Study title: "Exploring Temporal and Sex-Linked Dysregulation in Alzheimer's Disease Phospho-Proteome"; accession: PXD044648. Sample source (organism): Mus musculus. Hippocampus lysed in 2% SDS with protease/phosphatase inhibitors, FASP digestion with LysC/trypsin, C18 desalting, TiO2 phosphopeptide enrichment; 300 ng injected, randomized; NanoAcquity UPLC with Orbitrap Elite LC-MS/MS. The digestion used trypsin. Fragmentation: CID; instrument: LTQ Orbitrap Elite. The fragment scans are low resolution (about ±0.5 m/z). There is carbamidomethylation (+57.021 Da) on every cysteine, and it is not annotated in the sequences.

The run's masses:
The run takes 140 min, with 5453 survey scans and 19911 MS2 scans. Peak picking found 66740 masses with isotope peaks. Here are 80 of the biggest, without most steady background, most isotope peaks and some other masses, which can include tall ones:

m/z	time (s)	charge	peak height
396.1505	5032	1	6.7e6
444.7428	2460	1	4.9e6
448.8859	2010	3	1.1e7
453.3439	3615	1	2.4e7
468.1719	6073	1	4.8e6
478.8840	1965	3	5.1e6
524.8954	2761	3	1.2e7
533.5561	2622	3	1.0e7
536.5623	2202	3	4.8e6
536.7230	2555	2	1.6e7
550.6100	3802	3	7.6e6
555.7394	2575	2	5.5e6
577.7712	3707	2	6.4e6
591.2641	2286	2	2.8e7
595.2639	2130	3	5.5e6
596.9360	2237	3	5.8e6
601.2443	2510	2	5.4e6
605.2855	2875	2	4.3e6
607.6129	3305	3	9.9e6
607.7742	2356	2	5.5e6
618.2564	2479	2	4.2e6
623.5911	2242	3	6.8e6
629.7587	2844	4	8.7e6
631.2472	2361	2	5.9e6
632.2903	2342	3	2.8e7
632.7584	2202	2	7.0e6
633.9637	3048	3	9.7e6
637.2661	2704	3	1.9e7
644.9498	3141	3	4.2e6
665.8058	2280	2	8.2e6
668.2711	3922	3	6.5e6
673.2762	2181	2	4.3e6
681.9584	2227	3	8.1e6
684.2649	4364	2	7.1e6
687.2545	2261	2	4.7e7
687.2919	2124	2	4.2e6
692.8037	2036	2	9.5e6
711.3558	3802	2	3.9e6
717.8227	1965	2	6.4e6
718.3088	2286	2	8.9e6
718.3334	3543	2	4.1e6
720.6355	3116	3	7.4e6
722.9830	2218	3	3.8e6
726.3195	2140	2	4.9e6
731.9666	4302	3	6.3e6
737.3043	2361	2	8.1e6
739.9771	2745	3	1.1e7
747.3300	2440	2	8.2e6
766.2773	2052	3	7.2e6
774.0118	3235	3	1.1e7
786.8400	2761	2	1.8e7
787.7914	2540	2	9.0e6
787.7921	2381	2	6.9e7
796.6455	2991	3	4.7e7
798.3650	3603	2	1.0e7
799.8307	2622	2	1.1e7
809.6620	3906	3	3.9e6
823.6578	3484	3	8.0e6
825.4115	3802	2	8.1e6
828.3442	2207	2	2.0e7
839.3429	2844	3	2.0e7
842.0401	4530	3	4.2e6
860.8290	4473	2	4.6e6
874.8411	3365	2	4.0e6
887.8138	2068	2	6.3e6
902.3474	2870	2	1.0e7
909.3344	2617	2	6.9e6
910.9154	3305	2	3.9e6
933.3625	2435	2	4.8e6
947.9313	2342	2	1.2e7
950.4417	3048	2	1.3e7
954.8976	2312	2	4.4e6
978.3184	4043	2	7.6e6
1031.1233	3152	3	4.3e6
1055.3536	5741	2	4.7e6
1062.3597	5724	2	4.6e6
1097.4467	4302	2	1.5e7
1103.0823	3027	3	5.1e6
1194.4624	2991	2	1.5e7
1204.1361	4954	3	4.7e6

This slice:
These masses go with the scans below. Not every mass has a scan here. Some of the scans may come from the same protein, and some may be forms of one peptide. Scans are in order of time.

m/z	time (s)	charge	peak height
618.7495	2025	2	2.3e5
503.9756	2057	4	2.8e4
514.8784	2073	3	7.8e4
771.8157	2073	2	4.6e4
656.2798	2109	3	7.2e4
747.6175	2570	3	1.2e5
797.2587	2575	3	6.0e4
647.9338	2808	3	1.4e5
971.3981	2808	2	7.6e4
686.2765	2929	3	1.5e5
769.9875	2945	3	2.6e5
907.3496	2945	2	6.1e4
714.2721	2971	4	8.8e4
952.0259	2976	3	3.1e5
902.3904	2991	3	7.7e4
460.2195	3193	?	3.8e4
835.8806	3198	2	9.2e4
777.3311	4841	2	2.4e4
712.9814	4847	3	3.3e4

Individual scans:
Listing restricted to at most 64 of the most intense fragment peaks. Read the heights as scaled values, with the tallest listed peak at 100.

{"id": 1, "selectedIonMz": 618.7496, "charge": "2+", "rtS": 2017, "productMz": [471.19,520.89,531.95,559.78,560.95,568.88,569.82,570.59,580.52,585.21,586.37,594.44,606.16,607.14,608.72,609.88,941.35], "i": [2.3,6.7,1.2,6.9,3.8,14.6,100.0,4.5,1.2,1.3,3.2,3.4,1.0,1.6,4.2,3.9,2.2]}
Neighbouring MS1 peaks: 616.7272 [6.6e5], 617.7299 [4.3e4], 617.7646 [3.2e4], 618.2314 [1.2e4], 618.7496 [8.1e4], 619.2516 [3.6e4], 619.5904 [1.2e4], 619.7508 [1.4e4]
Hits:
- S[+79.9663]KES[+79.9663]LQEAGK (0.60)
- other (0.40)
Fragment assignments: 569.82 = p-H3PO4++; 471.19 = y8++; 941.35 = y8; 607.14 = b5-H3PO4

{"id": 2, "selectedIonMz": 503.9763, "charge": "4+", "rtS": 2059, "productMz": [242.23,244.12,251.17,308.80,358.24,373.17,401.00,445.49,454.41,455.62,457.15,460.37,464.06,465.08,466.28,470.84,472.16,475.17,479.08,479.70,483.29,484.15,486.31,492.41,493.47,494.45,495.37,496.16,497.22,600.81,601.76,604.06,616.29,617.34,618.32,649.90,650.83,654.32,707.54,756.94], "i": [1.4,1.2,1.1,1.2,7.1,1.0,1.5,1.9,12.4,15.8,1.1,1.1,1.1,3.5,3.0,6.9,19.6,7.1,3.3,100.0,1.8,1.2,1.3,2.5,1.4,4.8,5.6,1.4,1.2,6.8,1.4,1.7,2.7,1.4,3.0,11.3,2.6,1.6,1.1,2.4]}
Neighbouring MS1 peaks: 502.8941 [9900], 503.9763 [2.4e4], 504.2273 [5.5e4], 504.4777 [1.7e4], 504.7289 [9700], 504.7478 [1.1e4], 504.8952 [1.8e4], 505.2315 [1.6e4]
Hits:
- REGKEDEAS[+79.9663]TDVDEKPK (0.75)
- REGKEDEAST[+79.9663]DVDEKPK (0.20)
Fragment assignments (top candidate): 479.70 = p-H3PO4++++; 472.16 = y12+++; 454.41 = b4-NH3; 649.90 = b11++ or y11++; 616.29 = y5; 756.94 = b13++; 617.34 = y5 iso1

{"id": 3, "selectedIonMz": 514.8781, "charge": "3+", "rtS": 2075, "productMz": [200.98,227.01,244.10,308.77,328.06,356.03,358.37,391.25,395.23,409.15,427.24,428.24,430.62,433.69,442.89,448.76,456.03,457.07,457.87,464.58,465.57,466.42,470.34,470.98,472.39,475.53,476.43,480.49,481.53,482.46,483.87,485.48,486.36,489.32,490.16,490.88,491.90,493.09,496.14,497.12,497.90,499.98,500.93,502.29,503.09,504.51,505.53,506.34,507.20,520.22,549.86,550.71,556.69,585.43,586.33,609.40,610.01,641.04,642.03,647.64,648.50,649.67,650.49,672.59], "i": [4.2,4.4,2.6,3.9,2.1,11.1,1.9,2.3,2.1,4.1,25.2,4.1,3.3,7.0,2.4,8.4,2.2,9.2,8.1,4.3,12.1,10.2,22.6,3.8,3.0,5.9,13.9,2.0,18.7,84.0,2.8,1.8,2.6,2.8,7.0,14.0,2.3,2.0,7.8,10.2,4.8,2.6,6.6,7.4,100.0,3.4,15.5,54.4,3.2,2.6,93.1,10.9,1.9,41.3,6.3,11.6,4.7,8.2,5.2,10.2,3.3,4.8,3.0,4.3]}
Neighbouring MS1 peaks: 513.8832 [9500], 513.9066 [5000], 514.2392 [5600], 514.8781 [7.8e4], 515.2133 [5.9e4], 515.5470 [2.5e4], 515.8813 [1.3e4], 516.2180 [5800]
Hits:
- EDEAST[+79.9663]DVDEKPK (0.60)
- EDEAS[+79.9663]TDVDEKPK (0.40)
Fragment assignments (top candidate): 549.86 = y9++; 482.46 = p-H3PO4+++; 506.34 = y8++; 585.43 = y10++; 427.24 = b4-H2O; 356.03 = b3-H2O; 428.24 = b4-H2O iso1; 244.10 = y2

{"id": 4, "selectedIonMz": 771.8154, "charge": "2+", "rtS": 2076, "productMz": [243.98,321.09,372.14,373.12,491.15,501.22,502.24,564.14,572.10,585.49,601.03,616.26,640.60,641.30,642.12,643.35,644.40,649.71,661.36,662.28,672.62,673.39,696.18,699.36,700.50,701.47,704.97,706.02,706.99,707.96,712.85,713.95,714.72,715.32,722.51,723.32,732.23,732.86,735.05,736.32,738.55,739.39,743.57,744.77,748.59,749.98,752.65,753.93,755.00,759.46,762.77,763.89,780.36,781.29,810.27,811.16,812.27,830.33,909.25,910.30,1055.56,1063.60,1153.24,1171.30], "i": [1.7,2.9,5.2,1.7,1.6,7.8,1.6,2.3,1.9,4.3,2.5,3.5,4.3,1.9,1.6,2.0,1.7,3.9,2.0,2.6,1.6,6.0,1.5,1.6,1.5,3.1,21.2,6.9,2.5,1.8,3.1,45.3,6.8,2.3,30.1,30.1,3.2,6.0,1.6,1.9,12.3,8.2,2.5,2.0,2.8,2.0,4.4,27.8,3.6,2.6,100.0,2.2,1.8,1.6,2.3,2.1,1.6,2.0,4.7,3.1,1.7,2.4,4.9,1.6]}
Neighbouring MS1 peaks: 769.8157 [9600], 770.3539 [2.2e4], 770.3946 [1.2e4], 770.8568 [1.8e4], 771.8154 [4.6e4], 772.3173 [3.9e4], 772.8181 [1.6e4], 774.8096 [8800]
Hits:
- EDEAS[+79.9663]TDVDEKPK (0.65)
- EDEAST[+79.9663]DVDEKPK (0.30)
Fragment assignments (top candidate): 762.77 = p-H2O++; 723.32 = p-H3PO4++; 501.22 = y4; 372.14 = y3; 1153.24 = b10-H2O; 909.25 = b8-H2O; 616.26 = y5; 910.30 = b8-H2O iso1; 810.27 = b7-H2O; 715.32 = y6; 830.33 = y7; 373.12 = y3 iso1; 502.24 = y4 iso1

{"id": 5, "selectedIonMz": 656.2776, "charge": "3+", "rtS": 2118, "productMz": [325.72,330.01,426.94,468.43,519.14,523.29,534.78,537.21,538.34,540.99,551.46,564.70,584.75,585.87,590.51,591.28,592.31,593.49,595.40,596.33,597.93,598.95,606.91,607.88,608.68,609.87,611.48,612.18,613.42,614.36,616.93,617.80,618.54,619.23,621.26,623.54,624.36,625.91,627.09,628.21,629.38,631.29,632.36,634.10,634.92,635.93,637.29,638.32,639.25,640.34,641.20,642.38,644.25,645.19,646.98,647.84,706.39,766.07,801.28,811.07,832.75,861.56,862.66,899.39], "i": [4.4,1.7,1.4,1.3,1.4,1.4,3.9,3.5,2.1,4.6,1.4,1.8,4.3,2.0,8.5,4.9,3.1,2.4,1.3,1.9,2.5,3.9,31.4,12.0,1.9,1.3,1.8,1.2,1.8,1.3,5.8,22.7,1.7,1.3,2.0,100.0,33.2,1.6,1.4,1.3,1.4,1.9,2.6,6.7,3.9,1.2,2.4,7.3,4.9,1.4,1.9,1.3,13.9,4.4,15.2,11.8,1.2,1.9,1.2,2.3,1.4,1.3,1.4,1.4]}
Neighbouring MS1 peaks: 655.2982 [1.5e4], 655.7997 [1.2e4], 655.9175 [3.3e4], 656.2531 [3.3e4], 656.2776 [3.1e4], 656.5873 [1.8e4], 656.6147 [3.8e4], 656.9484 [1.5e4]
Hits:
- GSS[+79.9663]DGRGSDSESDLPHRK (0.50)
- GSSDGRGS[+79.9663]DSESDLPHRK (0.25)
- GS[+79.9663]SDGRGSDSESDLPHRK (0.25)
Fragment assignments (top candidate): 623.54 = p-H3PO4+++; 325.72 = y5++; 534.78 = y9++; 537.21 = y4; 632.36 = y5-H2O

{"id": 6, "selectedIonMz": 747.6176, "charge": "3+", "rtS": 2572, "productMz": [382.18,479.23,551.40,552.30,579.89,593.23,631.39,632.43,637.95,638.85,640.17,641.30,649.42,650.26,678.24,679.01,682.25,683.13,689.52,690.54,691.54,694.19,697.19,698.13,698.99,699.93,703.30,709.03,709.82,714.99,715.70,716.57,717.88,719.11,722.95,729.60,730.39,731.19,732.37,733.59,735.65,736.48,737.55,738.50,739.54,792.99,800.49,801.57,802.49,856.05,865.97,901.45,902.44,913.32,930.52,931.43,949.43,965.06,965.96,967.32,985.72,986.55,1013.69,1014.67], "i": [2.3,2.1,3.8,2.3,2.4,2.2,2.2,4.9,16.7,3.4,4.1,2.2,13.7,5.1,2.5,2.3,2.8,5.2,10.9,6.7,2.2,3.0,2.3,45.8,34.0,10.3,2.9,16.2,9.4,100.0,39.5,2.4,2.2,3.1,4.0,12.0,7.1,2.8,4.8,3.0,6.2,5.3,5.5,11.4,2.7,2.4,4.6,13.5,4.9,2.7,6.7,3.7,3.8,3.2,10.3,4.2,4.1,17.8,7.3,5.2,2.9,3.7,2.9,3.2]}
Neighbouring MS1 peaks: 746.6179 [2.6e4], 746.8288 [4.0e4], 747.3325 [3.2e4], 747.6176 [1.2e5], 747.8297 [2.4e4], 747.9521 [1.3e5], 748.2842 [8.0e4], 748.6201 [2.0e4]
Hits:
- AAQS[+79.9663]PQQHSSGDPTEEES[+79.9663]PV (0.65)
- AAQSPQQHS[+79.9663]SGDPTEEES[+79.9663]PV (0.15)
- AAQSPQQHSS[+79.9663]GDPTEEES[+79.9663]PV (0.15)
Fragment assignments (top candidate): 714.99 = p-H3PO4+++; 965.06 = b18-H3PO4++; 637.95 = b12++; 801.57 = b15++; 930.52 = b17++; 967.32 = y8; 640.17 = y5; 382.18 = y3; 641.30 = y5 iso1

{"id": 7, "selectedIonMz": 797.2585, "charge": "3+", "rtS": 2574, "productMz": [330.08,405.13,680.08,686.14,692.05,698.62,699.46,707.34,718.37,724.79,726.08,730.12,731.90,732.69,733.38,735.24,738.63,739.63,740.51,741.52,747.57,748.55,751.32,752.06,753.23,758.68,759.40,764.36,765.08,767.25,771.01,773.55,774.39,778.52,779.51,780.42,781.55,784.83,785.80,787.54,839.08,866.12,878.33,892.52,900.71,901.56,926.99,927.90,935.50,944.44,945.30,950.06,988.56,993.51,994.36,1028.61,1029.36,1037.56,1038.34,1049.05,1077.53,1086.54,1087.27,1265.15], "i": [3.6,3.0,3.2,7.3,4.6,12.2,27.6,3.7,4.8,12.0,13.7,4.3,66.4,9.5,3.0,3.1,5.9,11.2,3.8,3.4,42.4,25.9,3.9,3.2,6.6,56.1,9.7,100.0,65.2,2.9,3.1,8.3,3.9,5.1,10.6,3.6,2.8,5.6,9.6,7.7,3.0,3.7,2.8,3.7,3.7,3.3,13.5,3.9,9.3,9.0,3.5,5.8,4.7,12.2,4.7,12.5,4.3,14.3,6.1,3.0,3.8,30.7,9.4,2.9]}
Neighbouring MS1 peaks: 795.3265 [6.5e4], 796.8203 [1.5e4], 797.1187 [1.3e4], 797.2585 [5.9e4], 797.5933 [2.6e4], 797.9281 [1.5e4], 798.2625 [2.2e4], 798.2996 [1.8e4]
Hits:
- AFGESS[+79.9663]TESDEDEEEGCS[+79.9663]HK (0.60)
- AFGES[+79.9663]STESDEDEEEGCS[+79.9663]HK (0.10)
- AFGESST[+79.9663]ESDEDEEEGCS[+79.9663]HK (0.05)
- other (0.25)
Fragment assignments (top candidate): 764.36 = p-H3PO4+++; 1086.54 = y18++; 1037.56 = y18-H3PO4++; 993.51 = y16++; 724.79 = y18+++; 944.44 = y16-H3PO4++; 773.55 = y19+++; 950.06 = y15++; 751.32 = y12++; 900.71 = y15-H3PO4++; 405.13 = b4; 878.33 = b9-H3PO4

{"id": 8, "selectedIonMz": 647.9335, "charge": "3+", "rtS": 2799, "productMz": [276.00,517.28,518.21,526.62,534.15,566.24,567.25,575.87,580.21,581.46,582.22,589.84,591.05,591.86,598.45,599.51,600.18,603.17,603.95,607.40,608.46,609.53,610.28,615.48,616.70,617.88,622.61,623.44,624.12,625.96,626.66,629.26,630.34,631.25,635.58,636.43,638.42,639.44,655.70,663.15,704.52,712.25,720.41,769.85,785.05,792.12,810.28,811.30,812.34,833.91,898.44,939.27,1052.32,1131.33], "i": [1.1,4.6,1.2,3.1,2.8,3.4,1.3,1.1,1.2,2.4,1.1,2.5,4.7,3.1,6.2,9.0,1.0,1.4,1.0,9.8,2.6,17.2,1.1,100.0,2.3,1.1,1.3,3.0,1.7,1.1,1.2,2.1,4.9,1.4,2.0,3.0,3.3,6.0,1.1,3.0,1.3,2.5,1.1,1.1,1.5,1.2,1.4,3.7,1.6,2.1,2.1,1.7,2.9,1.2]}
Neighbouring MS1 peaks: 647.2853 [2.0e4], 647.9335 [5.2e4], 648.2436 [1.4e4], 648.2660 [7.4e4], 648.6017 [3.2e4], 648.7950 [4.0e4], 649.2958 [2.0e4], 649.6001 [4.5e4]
Hits:
- KPEIEDVGS[+79.9663]DEEEEEK (0.99)
Fragment assignments: 615.48 = p-H3PO4+++; 607.40 = y10-NH3++; 591.05 = b11-H3PO4++; 811.30 = b7; 566.24 = y9++; 526.62 = b10-H3PO4++; 663.15 = y5; 1052.32 = b10-H3PO4; 534.15 = y4; 712.25 = b6; 833.91 = b14++; 812.34 = b7 iso1

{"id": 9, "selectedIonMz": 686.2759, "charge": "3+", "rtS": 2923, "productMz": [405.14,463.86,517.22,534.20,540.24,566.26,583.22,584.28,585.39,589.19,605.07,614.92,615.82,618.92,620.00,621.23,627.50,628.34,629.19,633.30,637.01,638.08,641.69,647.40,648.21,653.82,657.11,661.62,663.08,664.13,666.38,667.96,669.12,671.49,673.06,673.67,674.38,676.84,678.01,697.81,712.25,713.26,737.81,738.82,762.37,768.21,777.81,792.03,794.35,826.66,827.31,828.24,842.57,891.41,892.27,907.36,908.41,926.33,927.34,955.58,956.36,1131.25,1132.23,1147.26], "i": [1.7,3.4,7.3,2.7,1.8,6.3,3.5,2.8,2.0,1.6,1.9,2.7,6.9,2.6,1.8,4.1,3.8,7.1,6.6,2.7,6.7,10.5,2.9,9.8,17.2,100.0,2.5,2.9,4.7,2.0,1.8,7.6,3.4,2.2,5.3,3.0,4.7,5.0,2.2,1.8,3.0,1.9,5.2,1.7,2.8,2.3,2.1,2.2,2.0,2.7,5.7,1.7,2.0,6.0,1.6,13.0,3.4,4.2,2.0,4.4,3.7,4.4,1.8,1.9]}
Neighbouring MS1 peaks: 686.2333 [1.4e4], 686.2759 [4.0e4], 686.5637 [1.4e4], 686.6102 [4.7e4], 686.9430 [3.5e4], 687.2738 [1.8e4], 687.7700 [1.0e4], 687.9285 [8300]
Against scan 8, this peptide measures about 115.03 Da heavier. Shared peaks include that scan's y4. Shifted by that mass, divided by the ion's charge: that scan's b6 to 827.31 (b7 here), b7 to 926.33 (b8 here), b14++ to 891.41 (b15++ here).
Hits:
- DKPEIEDVGS[+79.9663]DEEEEEK (0.99)
Fragment assignments: 653.82 = p-H3PO4+++; 648.21 = y16+++; 907.36 = y15++ or y7; 891.41 = b15++; 827.31 = b7; 737.81 = y12++; 1131.25 = y9; 926.33 = b8; 583.22 = b5; 712.25 = b6; 762.37 = b13++; 633.30 = b11++; 534.20 = y4; 777.81 = b14-H3PO4++; 794.35 = y13++; 927.34 = b8 iso1; 828.24 = b7 iso1

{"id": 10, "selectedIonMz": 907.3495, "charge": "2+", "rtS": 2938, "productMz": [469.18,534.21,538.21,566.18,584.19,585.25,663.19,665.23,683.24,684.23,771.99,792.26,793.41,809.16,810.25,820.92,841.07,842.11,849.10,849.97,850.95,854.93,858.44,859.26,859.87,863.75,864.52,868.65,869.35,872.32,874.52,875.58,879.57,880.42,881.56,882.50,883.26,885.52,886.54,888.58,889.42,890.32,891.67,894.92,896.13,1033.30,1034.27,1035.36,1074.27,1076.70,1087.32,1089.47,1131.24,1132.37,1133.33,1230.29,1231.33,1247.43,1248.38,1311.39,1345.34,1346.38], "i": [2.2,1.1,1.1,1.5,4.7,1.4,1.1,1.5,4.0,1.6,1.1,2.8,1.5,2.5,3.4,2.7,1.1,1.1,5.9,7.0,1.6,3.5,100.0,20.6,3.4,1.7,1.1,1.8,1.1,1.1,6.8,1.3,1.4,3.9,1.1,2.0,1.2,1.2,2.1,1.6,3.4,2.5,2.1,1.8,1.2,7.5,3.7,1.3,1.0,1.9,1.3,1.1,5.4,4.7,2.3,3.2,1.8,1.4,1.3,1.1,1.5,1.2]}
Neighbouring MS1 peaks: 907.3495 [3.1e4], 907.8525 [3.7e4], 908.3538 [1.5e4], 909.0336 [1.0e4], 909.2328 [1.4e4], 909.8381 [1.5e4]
Relative to scan 9, this peptide measures about 243.12 Da lighter. The peaks in common include scan 9's y9. Moved by the same mass: scan 9's b6 to 469.18 (b4 here), b7 to 584.19 (b5 here), b8 to 683.24 (b6 here).
Hits:
- PEIEDVGS[+79.9663]DEEEEEK (0.99)
Fragment assignments: 858.44 = p-H3PO4++; 1033.30 = y9-H3PO4; 1131.24 = y9; 584.19 = b5; 683.24 = b6; 1034.27 = y9-H3PO4 iso1; 1230.29 = y10; 792.26 = y6; 809.16 = b8-H3PO4; 469.18 = b4; 1231.33 = y10 iso1; 684.23 = b6 iso1; 793.41 = y6 iso1; 1247.43 = y11-H3PO4; 585.25 = b5 iso1; 1248.38 = y11-H3PO4 iso1

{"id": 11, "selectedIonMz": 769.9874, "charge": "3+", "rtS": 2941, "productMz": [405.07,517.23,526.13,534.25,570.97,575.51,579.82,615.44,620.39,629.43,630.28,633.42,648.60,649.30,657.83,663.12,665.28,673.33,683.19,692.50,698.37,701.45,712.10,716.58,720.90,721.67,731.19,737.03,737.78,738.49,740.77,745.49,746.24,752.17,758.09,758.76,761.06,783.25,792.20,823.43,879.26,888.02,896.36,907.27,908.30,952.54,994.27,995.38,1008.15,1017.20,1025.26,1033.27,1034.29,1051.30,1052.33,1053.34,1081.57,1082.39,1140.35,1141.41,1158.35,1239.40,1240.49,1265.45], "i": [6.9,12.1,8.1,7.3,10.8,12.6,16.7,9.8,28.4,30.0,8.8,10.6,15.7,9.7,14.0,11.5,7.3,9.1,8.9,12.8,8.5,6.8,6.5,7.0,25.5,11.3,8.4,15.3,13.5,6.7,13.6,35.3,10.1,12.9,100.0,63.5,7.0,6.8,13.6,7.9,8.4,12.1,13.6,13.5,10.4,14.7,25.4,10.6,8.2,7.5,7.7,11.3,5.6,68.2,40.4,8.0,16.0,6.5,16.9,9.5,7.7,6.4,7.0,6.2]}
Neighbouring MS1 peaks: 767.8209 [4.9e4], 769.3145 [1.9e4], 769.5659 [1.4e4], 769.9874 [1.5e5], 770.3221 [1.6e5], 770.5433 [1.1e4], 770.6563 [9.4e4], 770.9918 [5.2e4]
Compared with scan 9, the neutral mass is about 251.13 Da heavier. Shared peaks include scan 9's y4. Shifted by that mass, divided by the ion's charge: scan 9's b11++ to 758.76 (b14++ here), b13++ to 888.02 (b16++ here).
Hits:
- ESDDKPEIEDVGSDEEEEEK (0.99)
Fragment assignments: 1051.30 = y9; 758.76 = b14++; 1052.33 = y9 iso1; 629.43 = b11++; 620.39 = b11-H2O++; 994.27 = y8; 1140.35 = b10-H2O; 579.82 = b10++; 1081.57 = b19++; 952.54 = b17++; 657.83 = b12++; 792.20 = y6; 896.36 = b8-H2O; 907.27 = y7; 575.51 = y10++; 888.02 = b16++; 663.12 = y5; 1033.27 = y9-H2O; 995.38 = y8 iso1; 633.42 = y11++; 1141.41 = b10-H2O iso1; 526.13 = y9++; 823.43 = b15++; 1158.35 = b10; 1025.26 = b9-H2O; 534.25 = y4; 1240.49 = b11-NH3; 405.07 = y3; 783.25 = b7-H2O; 701.45 = b13++; 1239.40 = b11-H2O; 1265.45 = y11

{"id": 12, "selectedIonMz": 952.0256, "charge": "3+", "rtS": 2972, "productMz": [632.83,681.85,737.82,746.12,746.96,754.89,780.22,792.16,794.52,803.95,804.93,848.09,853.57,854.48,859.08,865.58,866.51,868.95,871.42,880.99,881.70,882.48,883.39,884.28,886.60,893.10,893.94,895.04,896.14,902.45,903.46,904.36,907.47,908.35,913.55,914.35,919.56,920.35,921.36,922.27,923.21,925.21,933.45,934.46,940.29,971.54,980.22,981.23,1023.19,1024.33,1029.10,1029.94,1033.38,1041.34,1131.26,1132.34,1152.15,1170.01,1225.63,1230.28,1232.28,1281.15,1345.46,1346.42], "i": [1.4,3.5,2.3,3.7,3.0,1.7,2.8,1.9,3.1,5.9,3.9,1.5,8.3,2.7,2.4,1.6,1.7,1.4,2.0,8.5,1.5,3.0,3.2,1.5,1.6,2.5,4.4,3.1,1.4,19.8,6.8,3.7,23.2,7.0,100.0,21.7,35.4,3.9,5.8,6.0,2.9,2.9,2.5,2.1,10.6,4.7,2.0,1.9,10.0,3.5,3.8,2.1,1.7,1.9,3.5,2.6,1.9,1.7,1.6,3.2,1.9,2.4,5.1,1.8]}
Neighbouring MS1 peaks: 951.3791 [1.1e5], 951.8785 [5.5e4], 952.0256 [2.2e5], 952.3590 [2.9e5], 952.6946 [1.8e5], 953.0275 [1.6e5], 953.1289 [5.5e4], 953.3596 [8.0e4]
Hits:
- EEKES[+79.9663]DDKPEIEDVGS[+79.9663]DEEEEEK (0.99)
Fragment assignments: 913.55 = b7; 919.56 = p-H3PO4+++; 907.47 = y7 or y15++; 914.35 = b7 iso1; 853.57 = b14-H2O++; 1345.46 = y11; 971.54 = y16++; 1029.10 = y17++; 794.52 = y13++; 737.82 = y12++; 1346.42 = y11 iso1

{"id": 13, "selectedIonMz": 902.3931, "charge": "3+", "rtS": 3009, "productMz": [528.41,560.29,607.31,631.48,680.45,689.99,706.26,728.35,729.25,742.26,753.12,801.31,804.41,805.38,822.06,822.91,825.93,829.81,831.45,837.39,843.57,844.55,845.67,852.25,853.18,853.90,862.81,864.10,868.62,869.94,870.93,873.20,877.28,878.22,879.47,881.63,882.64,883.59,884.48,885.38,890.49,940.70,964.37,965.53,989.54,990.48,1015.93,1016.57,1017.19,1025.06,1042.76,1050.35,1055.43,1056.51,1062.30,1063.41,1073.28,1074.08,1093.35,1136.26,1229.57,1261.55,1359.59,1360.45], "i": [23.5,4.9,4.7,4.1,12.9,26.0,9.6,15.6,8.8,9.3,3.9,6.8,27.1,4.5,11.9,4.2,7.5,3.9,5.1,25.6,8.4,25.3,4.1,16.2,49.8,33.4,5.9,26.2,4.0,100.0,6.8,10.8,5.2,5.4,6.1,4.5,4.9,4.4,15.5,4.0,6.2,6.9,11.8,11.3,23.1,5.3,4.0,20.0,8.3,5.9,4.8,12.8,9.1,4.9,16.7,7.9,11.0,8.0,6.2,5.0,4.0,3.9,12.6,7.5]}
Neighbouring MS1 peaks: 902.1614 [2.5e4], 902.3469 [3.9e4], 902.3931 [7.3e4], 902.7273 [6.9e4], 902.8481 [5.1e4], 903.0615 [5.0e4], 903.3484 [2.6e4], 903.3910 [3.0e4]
Hits:
- RSSGTAPAPAS[+79.9663]PS[+79.9663]PPEPGPGGEAESVR (0.90)
Fragment assignments: 869.94 = p-H3PO4+++; 853.90 = b18-H3PO4++; 804.41 = y8; 689.99 = y14++; 528.41 = y11++; 989.54 = y19++; 728.35 = b8; 884.48 = y9-NH3; 822.06 = y16++; 1073.28 = b22++ or y21++; 1055.43 = y11; 729.25 = b8 iso1; 879.47 = b10-NH3; 560.29 = b6; 1056.51 = y11 iso1; 805.38 = y8 iso1; 1229.57 = b13-H3PO4; 885.38 = y9-NH3 iso1

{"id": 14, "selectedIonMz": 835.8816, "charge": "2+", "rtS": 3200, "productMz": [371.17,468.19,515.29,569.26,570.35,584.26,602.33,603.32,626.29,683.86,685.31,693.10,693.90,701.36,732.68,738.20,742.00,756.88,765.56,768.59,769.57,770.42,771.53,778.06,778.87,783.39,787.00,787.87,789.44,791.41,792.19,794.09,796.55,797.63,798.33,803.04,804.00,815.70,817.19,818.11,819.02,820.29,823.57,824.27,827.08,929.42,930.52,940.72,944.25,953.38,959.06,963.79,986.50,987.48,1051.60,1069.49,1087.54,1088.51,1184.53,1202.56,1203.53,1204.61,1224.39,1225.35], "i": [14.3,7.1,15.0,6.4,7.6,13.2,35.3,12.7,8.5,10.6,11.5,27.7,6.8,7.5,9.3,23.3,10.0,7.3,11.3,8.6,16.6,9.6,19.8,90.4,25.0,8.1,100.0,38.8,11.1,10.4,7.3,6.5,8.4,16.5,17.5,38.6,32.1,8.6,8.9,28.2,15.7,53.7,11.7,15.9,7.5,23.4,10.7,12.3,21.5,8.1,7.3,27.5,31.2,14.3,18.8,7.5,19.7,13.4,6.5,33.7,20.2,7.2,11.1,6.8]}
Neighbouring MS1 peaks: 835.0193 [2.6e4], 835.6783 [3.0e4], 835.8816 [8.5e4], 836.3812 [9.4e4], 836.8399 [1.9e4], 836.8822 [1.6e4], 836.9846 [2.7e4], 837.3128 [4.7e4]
Hits:
- STS[+79.9663]IDTGPTESPASLK (0.50)
- S[+79.9663]TSIDTGPTESPASLK (0.25)
- ST[+79.9663]SIDTGPTESPASLK (0.20)
Fragment assignments (top candidate): 787.00 = p-H3PO4++; 602.33 = y6; 1202.56 = y12; 986.50 = y10; 929.42 = y9; 1203.53 = y12 iso1; 1087.54 = y11; 515.29 = y5; 371.17 = b4-H3PO4; 987.48 = y10 iso1; 1088.51 = y11 iso1; 584.26 = b5; 603.32 = y6 iso1; 685.31 = b6; 930.52 = y9 iso1; 742.00 = y14++; 827.08 = p-H2O++; 1184.53 = y12-H2O

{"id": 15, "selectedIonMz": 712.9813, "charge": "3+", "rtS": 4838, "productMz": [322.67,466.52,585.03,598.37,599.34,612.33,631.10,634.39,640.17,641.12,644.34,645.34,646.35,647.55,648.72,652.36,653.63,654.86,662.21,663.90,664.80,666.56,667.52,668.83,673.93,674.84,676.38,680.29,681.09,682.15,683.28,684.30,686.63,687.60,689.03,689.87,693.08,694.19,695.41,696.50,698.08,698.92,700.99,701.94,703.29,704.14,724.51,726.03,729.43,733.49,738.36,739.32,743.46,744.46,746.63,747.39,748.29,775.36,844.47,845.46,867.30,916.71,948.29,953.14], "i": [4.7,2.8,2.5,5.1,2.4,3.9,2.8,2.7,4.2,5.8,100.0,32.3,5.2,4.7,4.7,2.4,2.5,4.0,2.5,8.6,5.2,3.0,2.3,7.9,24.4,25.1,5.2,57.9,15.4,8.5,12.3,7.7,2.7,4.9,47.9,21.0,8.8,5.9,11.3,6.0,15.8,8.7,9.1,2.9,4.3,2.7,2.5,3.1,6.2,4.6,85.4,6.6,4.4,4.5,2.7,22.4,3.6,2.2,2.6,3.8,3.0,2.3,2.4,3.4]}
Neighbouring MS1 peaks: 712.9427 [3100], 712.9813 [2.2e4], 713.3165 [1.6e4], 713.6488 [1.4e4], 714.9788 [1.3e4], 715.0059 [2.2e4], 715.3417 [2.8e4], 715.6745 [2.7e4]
Hits:
- KS[+79.9663]S[+79.9663]TVSEDVEATVPMLQR (0.35)
- KS[+79.9663]STVS[+79.9663]EDVEATVPMLQR (0.10)
- KSS[+79.9663]TVS[+79.9663]EDVEATVPMLQR (0.10)
- KS[+79.9663]ST[+79.9663]VSEDVEATVPMLQR (0.10)
- other (0.35)
Fragment assignments (top candidate): 644.34 = y5; 738.36 = y13++ or b13-H2O++; 680.29 = p-H3PO4+++; 689.03 = b12-H2O++; 645.34 = y5 iso1; 747.39 = b13++; 698.08 = b12++; 598.37 = b11-H3PO4++; 648.72 = b12-H3PO4++; 743.46 = y6; 844.47 = y7; 652.36 = b6-H3PO4

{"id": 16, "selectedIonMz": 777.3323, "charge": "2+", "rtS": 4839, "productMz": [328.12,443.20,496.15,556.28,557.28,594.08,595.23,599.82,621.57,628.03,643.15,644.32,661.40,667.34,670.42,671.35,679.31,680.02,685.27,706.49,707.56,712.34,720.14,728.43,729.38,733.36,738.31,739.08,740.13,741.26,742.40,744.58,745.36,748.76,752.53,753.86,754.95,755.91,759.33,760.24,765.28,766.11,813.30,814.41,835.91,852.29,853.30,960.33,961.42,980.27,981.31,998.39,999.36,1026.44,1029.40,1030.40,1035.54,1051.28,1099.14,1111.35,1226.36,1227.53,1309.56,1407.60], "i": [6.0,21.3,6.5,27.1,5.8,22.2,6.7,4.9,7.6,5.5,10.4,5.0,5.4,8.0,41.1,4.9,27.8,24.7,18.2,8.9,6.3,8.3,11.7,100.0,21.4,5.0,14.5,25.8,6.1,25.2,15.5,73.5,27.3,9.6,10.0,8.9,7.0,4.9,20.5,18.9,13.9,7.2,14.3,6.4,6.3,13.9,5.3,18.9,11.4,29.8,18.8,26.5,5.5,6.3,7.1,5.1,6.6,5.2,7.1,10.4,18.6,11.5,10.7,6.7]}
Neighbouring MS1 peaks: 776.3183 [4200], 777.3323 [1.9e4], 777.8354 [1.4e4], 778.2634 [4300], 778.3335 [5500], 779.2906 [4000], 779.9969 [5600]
Hits:
- DVLDIEQFS[+79.9663]T[+79.9663]VK (0.99)
Fragment assignments: 728.43 = p-H3PO4++; 670.42 = y10++; 980.27 = y7-H2O; 556.28 = b5; 998.39 = y7; 741.26 = y5; 594.08 = y4; 443.20 = b4; 960.33 = b8; 981.31 = y7-H2O iso1; 1226.36 = y9; 685.27 = b6; 742.40 = y5 iso1; 813.30 = b7; 852.29 = y6-NH3; 720.14 = y11++; 1227.53 = y9 iso1; 961.42 = b8 iso1; 1309.56 = b11-H3PO4; 643.15 = y5-H3PO4; 1111.35 = y8; 667.34 = b6-H2O; 1029.40 = b9-H3PO4; 595.23 = y4 iso1; 1407.60 = b11; 496.15 = y4-H3PO4; 814.41 = b7 iso1; 328.12 = b3; 557.28 = b5 iso1; 999.36 = y7 iso1; 853.30 = y6-NH3 iso1; 1030.40 = b9-H3PO4 iso1; 644.32 = y5-H3PO4 iso1

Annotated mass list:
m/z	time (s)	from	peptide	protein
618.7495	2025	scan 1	S[+79.9663]KES[+79.9663]LQEAGK (uncertain)	Slc16a1, if the peptide is right
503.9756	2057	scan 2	REGKEDEAS[+79.9663]TDVDEKPK (site uncertain)	Slc16a1
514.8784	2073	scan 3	EDEAST[+79.9663]DVDEKPK (site uncertain)	Slc16a1
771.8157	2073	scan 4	EDEAS[+79.9663]TDVDEKPK (site uncertain)	Slc16a1
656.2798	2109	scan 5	GSS[+79.9663]DGRGSDSESDLPHRK (site uncertain)	Limch1
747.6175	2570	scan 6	AAQS[+79.9663]PQQHSSGDPTEEES[+79.9663]PV (site uncertain)	Slc16a1
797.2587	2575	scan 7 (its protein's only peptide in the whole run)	AFGESS[+79.9663]TESDEDEEEGCS[+79.9663]HK (uncertain)	Ppp1r11, if the peptide is right (rests on one peptide)
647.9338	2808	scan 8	KPEIEDVGS[+79.9663]DEEEEEK	Hsp90aa1
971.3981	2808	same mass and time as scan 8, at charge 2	KPEIEDVGS[+79.9663]DEEEEEK	Hsp90aa1
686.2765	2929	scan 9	DKPEIEDVGS[+79.9663]DEEEEEK	Hsp90aa1
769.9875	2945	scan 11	ESDDKPEIEDVGSDEEEEEK	Hsp90aa1
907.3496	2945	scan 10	PEIEDVGS[+79.9663]DEEEEEK	Hsp90aa1
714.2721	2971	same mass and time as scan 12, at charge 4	EEKES[+79.9663]DDKPEIEDVGS[+79.9663]DEEEEEK	Hsp90aa1
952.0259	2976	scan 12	EEKES[+79.9663]DDKPEIEDVGS[+79.9663]DEEEEEK	Hsp90aa1
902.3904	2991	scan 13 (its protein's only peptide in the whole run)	RSSGTAPAPAS[+79.9663]PS[+79.9663]PPEPGPGGEAESVR	Spast (rests on one peptide)
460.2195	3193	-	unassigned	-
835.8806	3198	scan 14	STS[+79.9663]IDTGPTESPASLK (site uncertain)	Itsn1
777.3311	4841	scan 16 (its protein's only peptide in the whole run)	DVLDIEQFS[+79.9663]T[+79.9663]VK	Grk5 (or a close relative) (rests on one peptide)
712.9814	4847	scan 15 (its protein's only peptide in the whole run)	KS[+79.9663]S[+79.9663]TVSEDVEATVPMLQR (only a guess)	Lrrc8a, if the peptide is right (rests on one peptide)

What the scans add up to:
- Scans 2, 3, 4 and 6: 3 peptides of Monocarboxylate transporter 1 (Slc16a1, P53986). These scans cover residues 453-469 and 474-493 of its 493 residues. Scan 1 may belong here too.
- Scans 8, 9, 10, 11 and 12: 5 peptides of Heat shock protein HSP 90-alpha (Hsp90aa1, P07901). These scans cover residues 248-270 of its 733 residues.